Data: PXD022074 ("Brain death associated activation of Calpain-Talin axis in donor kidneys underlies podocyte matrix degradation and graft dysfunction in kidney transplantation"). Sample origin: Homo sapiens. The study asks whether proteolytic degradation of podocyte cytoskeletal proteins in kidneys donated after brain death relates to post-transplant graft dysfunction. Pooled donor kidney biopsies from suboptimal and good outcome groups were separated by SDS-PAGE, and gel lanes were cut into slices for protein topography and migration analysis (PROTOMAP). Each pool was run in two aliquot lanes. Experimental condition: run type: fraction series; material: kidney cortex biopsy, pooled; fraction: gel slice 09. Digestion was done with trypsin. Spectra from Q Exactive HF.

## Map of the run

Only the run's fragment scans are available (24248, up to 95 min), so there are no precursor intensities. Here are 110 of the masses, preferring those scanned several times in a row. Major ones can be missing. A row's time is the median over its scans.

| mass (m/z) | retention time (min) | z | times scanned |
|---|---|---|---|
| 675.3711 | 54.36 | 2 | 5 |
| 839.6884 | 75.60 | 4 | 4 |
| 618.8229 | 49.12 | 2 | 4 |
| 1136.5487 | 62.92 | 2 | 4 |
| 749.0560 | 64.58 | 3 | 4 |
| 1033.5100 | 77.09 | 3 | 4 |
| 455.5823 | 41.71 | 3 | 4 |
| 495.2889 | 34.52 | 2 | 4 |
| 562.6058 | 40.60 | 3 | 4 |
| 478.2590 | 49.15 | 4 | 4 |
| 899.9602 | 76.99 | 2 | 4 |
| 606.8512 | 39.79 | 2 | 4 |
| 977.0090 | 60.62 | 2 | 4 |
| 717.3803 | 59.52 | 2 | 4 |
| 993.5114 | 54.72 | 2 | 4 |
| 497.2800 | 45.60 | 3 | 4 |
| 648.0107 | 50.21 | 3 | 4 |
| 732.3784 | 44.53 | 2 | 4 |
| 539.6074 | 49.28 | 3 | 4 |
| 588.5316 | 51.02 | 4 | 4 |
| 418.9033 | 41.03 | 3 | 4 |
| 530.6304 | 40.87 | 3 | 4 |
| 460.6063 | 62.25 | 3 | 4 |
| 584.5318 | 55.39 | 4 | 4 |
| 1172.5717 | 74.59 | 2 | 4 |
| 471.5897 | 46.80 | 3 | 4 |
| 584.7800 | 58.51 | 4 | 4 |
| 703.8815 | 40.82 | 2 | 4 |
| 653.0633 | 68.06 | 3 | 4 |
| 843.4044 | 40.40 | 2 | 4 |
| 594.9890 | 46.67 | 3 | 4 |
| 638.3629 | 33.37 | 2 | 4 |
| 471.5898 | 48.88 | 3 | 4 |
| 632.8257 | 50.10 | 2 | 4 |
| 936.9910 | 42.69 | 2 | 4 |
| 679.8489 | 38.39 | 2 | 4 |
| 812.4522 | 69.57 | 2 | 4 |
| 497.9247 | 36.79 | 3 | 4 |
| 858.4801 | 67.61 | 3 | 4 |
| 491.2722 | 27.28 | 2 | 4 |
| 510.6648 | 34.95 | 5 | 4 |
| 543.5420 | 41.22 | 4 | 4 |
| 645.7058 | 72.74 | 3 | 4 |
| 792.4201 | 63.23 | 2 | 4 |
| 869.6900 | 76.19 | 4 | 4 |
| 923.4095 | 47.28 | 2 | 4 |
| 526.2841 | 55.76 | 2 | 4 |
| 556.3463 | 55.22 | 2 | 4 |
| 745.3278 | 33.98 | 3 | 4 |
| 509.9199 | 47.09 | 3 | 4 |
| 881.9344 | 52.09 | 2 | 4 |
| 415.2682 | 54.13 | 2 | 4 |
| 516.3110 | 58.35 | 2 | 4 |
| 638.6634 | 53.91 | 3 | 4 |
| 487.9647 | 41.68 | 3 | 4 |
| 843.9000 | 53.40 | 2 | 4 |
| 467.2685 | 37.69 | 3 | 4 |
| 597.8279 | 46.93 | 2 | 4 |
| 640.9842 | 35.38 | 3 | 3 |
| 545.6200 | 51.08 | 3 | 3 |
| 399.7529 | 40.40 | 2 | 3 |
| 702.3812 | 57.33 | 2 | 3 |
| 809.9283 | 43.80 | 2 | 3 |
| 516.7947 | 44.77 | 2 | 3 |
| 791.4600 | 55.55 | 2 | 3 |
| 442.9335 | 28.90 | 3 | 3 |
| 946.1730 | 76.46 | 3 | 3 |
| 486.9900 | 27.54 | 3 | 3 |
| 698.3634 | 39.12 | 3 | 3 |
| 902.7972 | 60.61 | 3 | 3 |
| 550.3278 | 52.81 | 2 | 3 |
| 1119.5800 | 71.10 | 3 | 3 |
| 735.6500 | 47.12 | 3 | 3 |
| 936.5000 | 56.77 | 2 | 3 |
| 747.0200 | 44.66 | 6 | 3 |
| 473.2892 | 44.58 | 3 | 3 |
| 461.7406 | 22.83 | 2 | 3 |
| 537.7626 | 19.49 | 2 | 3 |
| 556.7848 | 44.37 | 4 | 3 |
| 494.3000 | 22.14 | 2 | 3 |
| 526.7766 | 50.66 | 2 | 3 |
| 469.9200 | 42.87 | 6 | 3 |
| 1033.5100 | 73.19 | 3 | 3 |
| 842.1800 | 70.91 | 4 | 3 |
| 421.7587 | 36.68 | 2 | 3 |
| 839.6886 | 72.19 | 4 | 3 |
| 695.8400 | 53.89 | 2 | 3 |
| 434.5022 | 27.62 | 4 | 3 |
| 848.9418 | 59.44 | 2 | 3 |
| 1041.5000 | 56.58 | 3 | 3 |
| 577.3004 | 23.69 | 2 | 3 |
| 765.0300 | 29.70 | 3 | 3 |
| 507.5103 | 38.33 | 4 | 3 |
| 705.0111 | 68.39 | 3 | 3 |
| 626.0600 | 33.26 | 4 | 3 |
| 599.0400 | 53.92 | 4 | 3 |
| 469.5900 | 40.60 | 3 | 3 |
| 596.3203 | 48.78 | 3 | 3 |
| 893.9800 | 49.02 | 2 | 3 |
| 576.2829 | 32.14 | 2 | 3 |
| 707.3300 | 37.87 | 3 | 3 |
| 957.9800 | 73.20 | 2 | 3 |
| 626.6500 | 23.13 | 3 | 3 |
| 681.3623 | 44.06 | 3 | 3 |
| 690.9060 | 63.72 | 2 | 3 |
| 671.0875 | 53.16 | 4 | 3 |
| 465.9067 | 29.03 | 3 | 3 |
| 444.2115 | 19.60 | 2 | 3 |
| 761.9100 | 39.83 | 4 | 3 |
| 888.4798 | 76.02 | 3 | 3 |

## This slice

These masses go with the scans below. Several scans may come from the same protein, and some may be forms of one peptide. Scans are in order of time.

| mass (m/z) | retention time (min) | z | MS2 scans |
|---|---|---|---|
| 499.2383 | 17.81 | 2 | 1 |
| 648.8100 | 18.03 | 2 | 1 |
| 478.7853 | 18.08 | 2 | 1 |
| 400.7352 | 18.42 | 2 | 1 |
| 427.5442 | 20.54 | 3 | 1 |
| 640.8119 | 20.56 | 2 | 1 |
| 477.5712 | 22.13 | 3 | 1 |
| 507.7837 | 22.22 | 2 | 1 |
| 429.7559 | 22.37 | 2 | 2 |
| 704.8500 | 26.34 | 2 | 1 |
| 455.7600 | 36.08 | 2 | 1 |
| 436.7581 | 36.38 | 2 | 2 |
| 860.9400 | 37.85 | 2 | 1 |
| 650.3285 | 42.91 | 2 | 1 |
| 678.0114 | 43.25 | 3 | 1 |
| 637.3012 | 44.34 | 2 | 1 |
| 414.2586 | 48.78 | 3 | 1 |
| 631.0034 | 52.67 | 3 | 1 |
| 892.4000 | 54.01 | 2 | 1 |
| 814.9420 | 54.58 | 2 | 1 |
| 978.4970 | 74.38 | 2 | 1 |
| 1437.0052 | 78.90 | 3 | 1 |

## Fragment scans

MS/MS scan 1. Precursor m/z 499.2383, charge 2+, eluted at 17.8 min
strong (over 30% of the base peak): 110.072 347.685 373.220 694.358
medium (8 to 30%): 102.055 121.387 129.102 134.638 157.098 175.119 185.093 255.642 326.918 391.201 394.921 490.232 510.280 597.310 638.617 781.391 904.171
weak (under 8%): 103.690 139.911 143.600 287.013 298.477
Ranking:
1) ESSPSHPTR, 0.99
Protein: Translation initiation factor eIF2B subunit epsilon (EIF2B5, Q13144)
Peak identities:
  102.055 a1
  110.072 Imm-H
  157.098 SP-CO internal
  175.119 y1
  185.093 SP internal
  255.642 y4++
  347.685 y6++
  373.220 y3
  391.201 y7++
  490.232 p-H2O++
  510.280 y4
  597.310 y5
  694.358 y6
  781.391 y7

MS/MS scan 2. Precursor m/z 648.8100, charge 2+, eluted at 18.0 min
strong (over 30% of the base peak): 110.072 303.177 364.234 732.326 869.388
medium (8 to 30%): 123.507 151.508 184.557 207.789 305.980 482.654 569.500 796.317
Ranking:
1) IIHHSGSM[+15.9949]DQR, 0.90
Protein: 1-phosphatidylinositol 4,5-bisphosphate phosphodiesterase delta-1 (PLCD1, P51178)
Peak identities:
  110.072 Imm-H
  303.177 y2
  364.234 b3
  732.326 y7-CH4SO
  796.317 y7
  869.388 y8-CH4SO

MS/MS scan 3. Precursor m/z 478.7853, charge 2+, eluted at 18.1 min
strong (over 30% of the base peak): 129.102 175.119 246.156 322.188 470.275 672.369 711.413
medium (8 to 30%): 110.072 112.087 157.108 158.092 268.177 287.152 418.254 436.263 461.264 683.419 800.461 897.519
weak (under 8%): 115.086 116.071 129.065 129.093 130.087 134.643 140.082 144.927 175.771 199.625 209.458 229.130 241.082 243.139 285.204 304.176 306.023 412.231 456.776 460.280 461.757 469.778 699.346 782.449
Ranking:
1) RKPVTEAR, 0.98
Protein: Lactotransferrin (LTF, P02788)
Peak identities:
  112.087 Imm-R-NH3
  157.108 y1-H2O
  158.092 y1-NH3
  175.119 y1
  229.130 y2-NH3
  246.156 y2
  268.177 b2-NH3
  285.204 b2
  469.778 p-H2O++
  470.275 p-NH3++
  672.369 y6
  683.419 a6
  711.413 b6
  782.449 b7
  800.461 y7

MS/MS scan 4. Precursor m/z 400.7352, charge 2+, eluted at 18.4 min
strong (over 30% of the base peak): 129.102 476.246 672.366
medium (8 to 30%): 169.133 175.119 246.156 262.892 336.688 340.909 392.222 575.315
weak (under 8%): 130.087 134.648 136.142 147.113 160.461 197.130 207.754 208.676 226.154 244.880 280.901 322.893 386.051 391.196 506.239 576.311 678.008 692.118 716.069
Relative to scan 3, the neutral mass is about 156.10 Da lighter. Recurring here: that scan's y1, y2 and y6.
Ranking:
1) KPVTEAR, 0.99
Protein: Lactotransferrin (LTF, P02788)
Peak identities:
  169.133 PV-CO internal
  175.119 y1
  197.130 PV internal
  226.154 b2
  246.156 y2
  336.688 y6++
  392.222 p-NH3++
  476.246 y4
  575.315 y5
  672.366 y6

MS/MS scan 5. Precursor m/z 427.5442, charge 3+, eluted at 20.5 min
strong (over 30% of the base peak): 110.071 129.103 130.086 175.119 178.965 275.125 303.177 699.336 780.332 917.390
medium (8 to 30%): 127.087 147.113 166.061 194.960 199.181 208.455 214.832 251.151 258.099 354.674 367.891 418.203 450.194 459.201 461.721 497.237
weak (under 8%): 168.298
Ranking:
1) IIHHSGSMDQR, 0.99
Protein: 1-phosphatidylinositol 4,5-bisphosphate phosphodiesterase delta-1 (PLCD1, P51178)
Peak identities:
  110.071 Imm-H
  175.119 y1
  199.181 a2
  251.151 b4++
  275.125 y4++
  303.177 y2
  418.203 y3
  450.194 y8-H2O++
  459.201 y8++
  780.332 y7
  917.390 y8

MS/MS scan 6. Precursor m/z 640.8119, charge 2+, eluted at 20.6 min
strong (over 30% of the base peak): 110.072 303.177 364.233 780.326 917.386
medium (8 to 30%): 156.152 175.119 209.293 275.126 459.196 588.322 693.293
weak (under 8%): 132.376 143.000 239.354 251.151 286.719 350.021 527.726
The same neutral mass as scan 5, in a different charge state and at about the same time. Shared peaks include that scan's y1, y2, y7, y8 and y8++.
Ranking:
1) IIHHSGSMDQR, 0.99
Protein: 1-phosphatidylinositol 4,5-bisphosphate phosphodiesterase delta-1 (PLCD1, P51178)
Peak identities:
  110.072 Imm-H
  175.119 y1
  251.151 IH internal
  275.126 HH internal
  303.177 y2
  364.233 b3
  459.196 y8++
  527.726 y9++
  588.322 b5
  693.293 y6
  780.326 y7
  917.386 y8

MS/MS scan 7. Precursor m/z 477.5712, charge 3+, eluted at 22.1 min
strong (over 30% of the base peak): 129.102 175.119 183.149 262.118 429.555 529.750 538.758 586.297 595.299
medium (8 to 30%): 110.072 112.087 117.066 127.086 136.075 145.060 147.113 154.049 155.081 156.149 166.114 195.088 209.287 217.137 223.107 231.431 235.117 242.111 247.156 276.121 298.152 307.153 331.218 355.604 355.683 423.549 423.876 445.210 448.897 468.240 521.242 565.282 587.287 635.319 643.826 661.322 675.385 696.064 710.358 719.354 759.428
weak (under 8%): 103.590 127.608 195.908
Ranking:
1) SGPLEESERDRR, 0.90
Protein: Coiled-coil domain-containing protein 9 (CCDC9, Q9Y3X0)
Peak identities:
  112.087 Imm-R-NH3
  117.066 a2
  145.060 b2
  166.114 y2++
  175.119 y1
  242.111 b3
  331.218 y2
  429.555 y10+++
  529.750 y8-H2O++
  538.758 y8++
  586.297 y9-H2O++
  595.299 y9++
  635.319 y10-NH3++
  643.826 y10++

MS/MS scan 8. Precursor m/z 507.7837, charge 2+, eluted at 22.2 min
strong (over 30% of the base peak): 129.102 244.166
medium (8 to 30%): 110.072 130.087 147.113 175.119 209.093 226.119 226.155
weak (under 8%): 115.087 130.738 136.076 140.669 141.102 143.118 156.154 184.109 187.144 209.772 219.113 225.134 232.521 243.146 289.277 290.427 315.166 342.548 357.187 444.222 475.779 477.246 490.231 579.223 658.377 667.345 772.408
Ranking:
1) NKNSIVDPK, 0.99
Protein: 1-phosphatidylinositol 4,5-bisphosphate phosphodiesterase delta-1 (PLCD1, P51178)
Peak identities:
  129.102 y1-H2O
  130.087 y1-NH3
  147.113 y1
  225.134 b2-H2O
  226.119 b2-NH3
  226.155 y2-H2O
  243.146 b2
  244.166 y2
  315.166 NSI internal
  357.187 b3
  444.222 b4
  658.377 y6
  772.408 y7

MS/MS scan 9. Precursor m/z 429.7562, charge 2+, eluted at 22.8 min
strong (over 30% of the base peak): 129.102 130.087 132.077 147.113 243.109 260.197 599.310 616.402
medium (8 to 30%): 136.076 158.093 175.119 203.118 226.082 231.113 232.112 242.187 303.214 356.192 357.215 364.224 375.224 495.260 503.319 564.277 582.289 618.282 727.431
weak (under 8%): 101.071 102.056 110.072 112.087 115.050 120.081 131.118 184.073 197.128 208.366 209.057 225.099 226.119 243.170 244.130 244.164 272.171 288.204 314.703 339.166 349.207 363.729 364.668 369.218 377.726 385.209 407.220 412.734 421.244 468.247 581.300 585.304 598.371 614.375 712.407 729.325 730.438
Ranking:
1) NQLKDLK, 0.99
Protein: Protein VAC14 homolog (VAC14, Q08AM6)
Peak identities:
  101.071 Imm-Q
  129.102 y1-H2O
  130.087 y1-NH3
  147.113 y1
  225.099 b2-H2O
  226.082 b2-NH3
  242.187 y2-H2O
  243.109 b2
  243.170 y2-NH3
  244.130 KD internal
  260.197 y2
  339.166 b3-NH3
  356.192 b3
  357.215 y3-H2O
  363.729 y6-H2O++
  364.224 y6-NH3++
  375.224 y3
  421.244 p-NH3++
  503.319 y4
  581.300 b5-H2O
  582.289 b5-NH3
  599.310 b5
  616.402 y5
  727.431 y6-NH3

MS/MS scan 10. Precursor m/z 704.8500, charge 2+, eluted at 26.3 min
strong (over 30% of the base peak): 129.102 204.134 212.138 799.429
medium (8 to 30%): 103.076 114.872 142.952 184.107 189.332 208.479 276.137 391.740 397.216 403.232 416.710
Ranking:
1) M[+15.9949]KGYNPAEVGAAGK, 0.90
Protein: Translation initiation factor eIF2B subunit epsilon (EIF2B5, Q13144)
Peak identities:
  129.102 y1-H2O
  204.134 y2
  212.138 b2-CH4SO
  276.137 b2
  403.232 y5
  799.429 y9

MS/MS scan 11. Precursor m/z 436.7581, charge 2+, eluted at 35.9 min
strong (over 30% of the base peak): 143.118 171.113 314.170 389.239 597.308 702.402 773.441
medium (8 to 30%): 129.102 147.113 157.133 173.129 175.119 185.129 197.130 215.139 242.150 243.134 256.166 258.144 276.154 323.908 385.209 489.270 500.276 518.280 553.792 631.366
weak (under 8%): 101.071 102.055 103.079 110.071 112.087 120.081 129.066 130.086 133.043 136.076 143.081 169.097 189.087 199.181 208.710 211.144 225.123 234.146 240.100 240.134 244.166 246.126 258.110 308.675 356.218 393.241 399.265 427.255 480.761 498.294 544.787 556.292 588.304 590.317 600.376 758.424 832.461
Ranking:
1) VAALEIEK, 0.99
Protein: Protein VAC14 homolog (VAC14, Q08AM6)
Peak identities:
  102.055 Imm-E
  129.102 y1-H2O
  130.086 y1-NH3
  143.081 AA internal
  143.118 a2
  147.113 y1
  157.133 AL-CO internal
  171.113 b2
  185.129 AL internal
  215.139 LE-CO internal
  225.123 LE-H2O internal
  242.150 b3
  243.134 LE internal
  256.166 AAL internal
  258.144 y2-H2O
  276.154 y2
  314.170 ALE internal
  356.218 LEI internal
  385.209 AALE internal
  389.239 y3
  427.255 ALEI internal
  500.276 y4-H2O
  518.280 y4
  631.366 y5
  702.402 y6
  773.441 y7

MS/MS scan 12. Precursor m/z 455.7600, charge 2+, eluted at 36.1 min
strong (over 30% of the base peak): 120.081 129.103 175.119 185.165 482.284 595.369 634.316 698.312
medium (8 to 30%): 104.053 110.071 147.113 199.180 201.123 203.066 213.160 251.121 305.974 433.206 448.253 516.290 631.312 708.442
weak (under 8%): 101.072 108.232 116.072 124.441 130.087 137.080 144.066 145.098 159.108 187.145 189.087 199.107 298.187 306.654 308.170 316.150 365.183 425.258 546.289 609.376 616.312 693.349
Ranking:
1) SDILGHLR, 0.99
Protein: Collagen alpha-3(VI) chain (COL6A3, P12111)
Peak identities:
  110.071 Imm-H
  175.119 y1
  203.066 b2
  298.187 y5++
  308.170 LGH internal
  316.150 b3
  425.258 y3
  482.284 y4
  595.369 y5

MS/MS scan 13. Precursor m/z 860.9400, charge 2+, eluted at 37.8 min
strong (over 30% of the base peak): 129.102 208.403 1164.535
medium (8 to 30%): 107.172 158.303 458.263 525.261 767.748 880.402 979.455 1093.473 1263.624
Ranking:
1) SIKEVANVC[+57.0215]NQSLMK, 0.90
Protein: Protein VAC14 homolog (VAC14, Q08AM6)
Peak identities:
  129.102 y1-H2O
  458.263 b4
  880.402 y7
  979.455 y8
  1164.535 y10
  1263.624 y11

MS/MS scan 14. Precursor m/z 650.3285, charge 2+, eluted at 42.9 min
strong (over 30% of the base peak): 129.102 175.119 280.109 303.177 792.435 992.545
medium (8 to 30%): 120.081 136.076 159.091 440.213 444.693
Ranking:
1) C[+57.0215]FSIVFKDQR, 0.85
2) something else, 0.15
Protein: 1-phosphatidylinositol 4,5-bisphosphate phosphodiesterase delta-1 (PLCD1, P51178)
Peak identities:
  120.081 Imm-F
  175.119 y1
  280.109 a2
  303.177 y2
  792.435 y6
  992.545 y8

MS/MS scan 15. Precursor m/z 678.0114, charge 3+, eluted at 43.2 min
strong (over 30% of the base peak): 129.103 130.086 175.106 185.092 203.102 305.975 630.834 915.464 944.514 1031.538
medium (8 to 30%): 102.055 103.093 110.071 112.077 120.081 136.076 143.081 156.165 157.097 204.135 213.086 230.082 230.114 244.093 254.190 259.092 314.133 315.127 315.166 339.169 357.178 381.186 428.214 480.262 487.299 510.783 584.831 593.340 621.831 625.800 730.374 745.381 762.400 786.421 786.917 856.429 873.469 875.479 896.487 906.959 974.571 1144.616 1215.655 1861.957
Ranking:
1) TTEELNEALSAKEEIAQR, 0.99
Protein: Protein Hook homolog 3 (HOOK3, Q86VS8)
Peak identities:
  102.055 Imm-E
  175.106 a2
  185.092 b2-H2O
  203.102 b2
  314.133 b3-H2O
  315.127 NEA internal
  357.178 ELN internal
  428.214 LNEA internal
  487.299 y4
  745.381 y6
  786.421 y14++
  786.917 y14++ iso1
  856.429 b16-H2O++
  873.469 y7
  906.959 y16-NH3++
  915.464 y16++
  944.514 y8
  1031.538 y9
  1144.616 y10
  1215.655 y11

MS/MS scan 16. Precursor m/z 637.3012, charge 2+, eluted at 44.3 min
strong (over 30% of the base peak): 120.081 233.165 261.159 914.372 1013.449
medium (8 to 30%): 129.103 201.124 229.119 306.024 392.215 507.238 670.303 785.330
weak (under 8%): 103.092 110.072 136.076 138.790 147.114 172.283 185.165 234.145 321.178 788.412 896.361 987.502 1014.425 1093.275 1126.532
Ranking:
1) FLVEDYDASSK, 0.99
Protein: 1-phosphatidylinositol 4,5-bisphosphate phosphodiesterase delta-1 (PLCD1, P51178)
Peak identities:
  120.081 Imm-F
  129.103 y1-H2O
  136.076 Imm-Y
  147.114 y1
  201.124 VE-CO internal
  229.119 VE internal
  233.165 a2
  234.145 y2
  261.159 b2
  321.178 y3
  392.215 y4
  507.238 y5
  670.303 y6
  785.330 y7
  896.361 y8-H2O
  914.372 y8
  1013.449 y9
  1126.532 y10

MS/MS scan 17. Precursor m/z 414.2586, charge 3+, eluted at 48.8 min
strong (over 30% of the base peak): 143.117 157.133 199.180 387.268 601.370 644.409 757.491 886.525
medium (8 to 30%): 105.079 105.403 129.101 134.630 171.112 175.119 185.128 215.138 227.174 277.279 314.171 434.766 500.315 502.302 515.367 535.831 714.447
Relative to scan 11, the neutral mass is about 368.25 Da heavier. Shared peaks include that scan's b2. Moved by the same mass: scan 11's y1 to 515.367 (y4 here), y2 to 644.409 (y5 here), y3 to 757.491 (y6 here), y4 to 886.525 (y7 here).
Ranking:
1) VAALEIEKLVR, 0.99
Protein: Protein VAC14 homolog (VAC14, Q08AM6)
Peak identities:
  143.117 a2
  157.133 AL-CO internal
  171.112 b2
  175.119 y1
  185.128 AL internal
  314.171 ALE internal
  387.268 y3
  434.766 y7-H2O++
  500.315 y8++
  515.367 y4
  535.831 y9++
  644.409 y5
  757.491 y6
  886.525 y7

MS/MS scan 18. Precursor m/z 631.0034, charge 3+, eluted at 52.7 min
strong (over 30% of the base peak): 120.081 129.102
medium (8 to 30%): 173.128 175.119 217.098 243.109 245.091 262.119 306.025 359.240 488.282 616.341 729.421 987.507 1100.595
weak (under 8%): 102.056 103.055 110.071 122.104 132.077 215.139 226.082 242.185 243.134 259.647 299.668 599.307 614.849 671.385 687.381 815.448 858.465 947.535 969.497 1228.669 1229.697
Ranking:
1) FNNSSLKIEELQEALR, 0.99
Protein: Protein Hook homolog 3 (HOOK3, Q86VS8)
Peak identities:
  102.056 Imm-E
  120.081 Imm-F
  175.119 y1
  215.139 IE-CO internal
  242.185 LK internal
  243.134 IE internal
  245.091 b2-NH3
  262.119 b2
  299.668 y5-H2O++
  359.240 y3
  488.282 y4
  599.307 y5-NH3
  614.849 y10++
  616.341 y5
  671.385 y11++
  729.421 y6
  815.448 y14++
  858.465 y7
  969.497 y8-H2O
  987.507 y8
  1100.595 y9

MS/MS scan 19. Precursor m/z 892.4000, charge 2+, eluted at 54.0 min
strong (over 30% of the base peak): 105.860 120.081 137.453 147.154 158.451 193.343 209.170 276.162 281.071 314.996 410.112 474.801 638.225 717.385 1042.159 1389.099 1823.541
Ranking:
1) C[+39.9949]HELDMQVAALQEEK, 0.40
2) something else, 0.60
Protein: Protein Hook homolog 3 (HOOK3, Q86VS8), if the peptide is right
Peak identities:
  281.071 b2
  410.112 b3
  638.225 b5
  717.385 y6

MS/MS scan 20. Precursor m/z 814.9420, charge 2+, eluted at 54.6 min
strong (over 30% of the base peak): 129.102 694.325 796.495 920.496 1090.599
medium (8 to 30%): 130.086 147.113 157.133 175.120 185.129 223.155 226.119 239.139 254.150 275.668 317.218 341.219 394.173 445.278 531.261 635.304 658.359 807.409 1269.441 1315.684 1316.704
Ranking:
1) ALEPQGLLLYNGNAR, 0.99
Protein: Agrin (AGRN, O00468)
Peak identities:
  157.133 a2
  175.120 y1
  185.129 b2
  226.119 PQ internal
  531.261 y5
  658.359 y12++
  694.325 y6
  807.409 y7
  920.496 y8
  1090.599 y10

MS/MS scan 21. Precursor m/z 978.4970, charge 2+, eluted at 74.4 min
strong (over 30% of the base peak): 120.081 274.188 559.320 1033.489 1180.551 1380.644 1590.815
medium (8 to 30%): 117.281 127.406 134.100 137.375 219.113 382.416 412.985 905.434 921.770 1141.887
Ranking:
1) FAFPLSLFQGSSDGVEVR, 0.90
Protein: Translation initiation factor eIF2B subunit epsilon (EIF2B5, Q13144)
Peak identities:
  120.081 Imm-F
  219.113 b2
  274.188 y2
  559.320 y5
  905.434 y9
  1033.489 y10
  1180.551 y11
  1380.644 b13-NH3
  1590.815 y15

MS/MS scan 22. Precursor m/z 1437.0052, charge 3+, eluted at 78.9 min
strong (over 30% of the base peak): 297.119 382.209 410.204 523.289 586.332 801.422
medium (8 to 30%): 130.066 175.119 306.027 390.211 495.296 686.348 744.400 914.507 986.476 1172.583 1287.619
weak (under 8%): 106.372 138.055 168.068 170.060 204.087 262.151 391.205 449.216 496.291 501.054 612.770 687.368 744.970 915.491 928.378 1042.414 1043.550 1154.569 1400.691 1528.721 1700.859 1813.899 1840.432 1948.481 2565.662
Ranking: unknown

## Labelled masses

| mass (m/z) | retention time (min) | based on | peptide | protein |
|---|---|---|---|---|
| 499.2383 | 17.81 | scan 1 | ESSPSHPTR | EIF2B5 |
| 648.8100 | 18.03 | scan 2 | IIHHSGSM[+15.9949]DQR | PLCD1 |
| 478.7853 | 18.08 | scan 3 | RKPVTEAR | LTF |
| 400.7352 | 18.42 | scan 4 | KPVTEAR | LTF |
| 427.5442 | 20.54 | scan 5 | IIHHSGSMDQR | PLCD1 |
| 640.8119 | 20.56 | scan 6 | IIHHSGSMDQR | PLCD1 |
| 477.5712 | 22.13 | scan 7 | SGPLEESERDRR | CCDC9 |
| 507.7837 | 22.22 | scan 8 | NKNSIVDPK | PLCD1 |
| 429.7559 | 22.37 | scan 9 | NQLKDLK | VAC14 |
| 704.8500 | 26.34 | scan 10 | M[+15.9949]KGYNPAEVGAAGK | EIF2B5 |
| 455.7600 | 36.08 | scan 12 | SDILGHLR | COL6A3 |
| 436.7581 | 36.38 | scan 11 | VAALEIEK | VAC14 |
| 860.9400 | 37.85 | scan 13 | SIKEVANVC[+57.0215]NQSLMK | VAC14 |
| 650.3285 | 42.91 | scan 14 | C[+57.0215]FSIVFKDQR | PLCD1 |
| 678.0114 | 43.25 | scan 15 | TTEELNEALSAKEEIAQR | HOOK3 |
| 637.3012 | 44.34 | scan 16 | FLVEDYDASSK | PLCD1 |
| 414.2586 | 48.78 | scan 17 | VAALEIEKLVR | VAC14 |
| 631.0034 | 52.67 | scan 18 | FNNSSLKIEELQEALR | HOOK3 |
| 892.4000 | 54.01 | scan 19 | C[+39.9949]HELDMQVAALQEEK (only a guess) | HOOK3, if the peptide is right |
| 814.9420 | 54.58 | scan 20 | ALEPQGLLLYNGNAR | AGRN |
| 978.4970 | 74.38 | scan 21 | FAFPLSLFQGSSDGVEVR | EIF2B5 |
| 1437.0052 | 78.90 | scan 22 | not assigned | - |

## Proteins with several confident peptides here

- Scans 1, 10 and 21: 3 peptides of Translation initiation factor eIF2B subunit epsilon (EIF2B5, Q13144). These scans cover residues 187-195, 224-241 and 480-493 of its 721 residues.
- Scans 2, 5, 6, 8, 14 and 16: 4 peptides of 1-phosphatidylinositol 4,5-bisphosphate phosphodiesterase delta-1 (PLCD1, P51178). These scans cover residues 96-105, 128-138, 647-655 and 702-712 of its 756 residues.
- Scans 3 and 4: 2 peptides of Lactotransferrin (LTF, P02788). These scans cover residues 599-606 of its 710 residues.
- Scans 9, 11, 13 and 17: 4 peptides of Protein VAC14 homolog (VAC14, Q08AM6). These scans cover residues 28-38, 316-330 and 604-610 of its 782 residues.
- Scans 15 and 18: 2 peptides of Protein Hook homolog 3 (HOOK3, Q86VS8). These scans cover residues 181-198 and 576-591 of its 718 residues. Scan 19 may belong here too.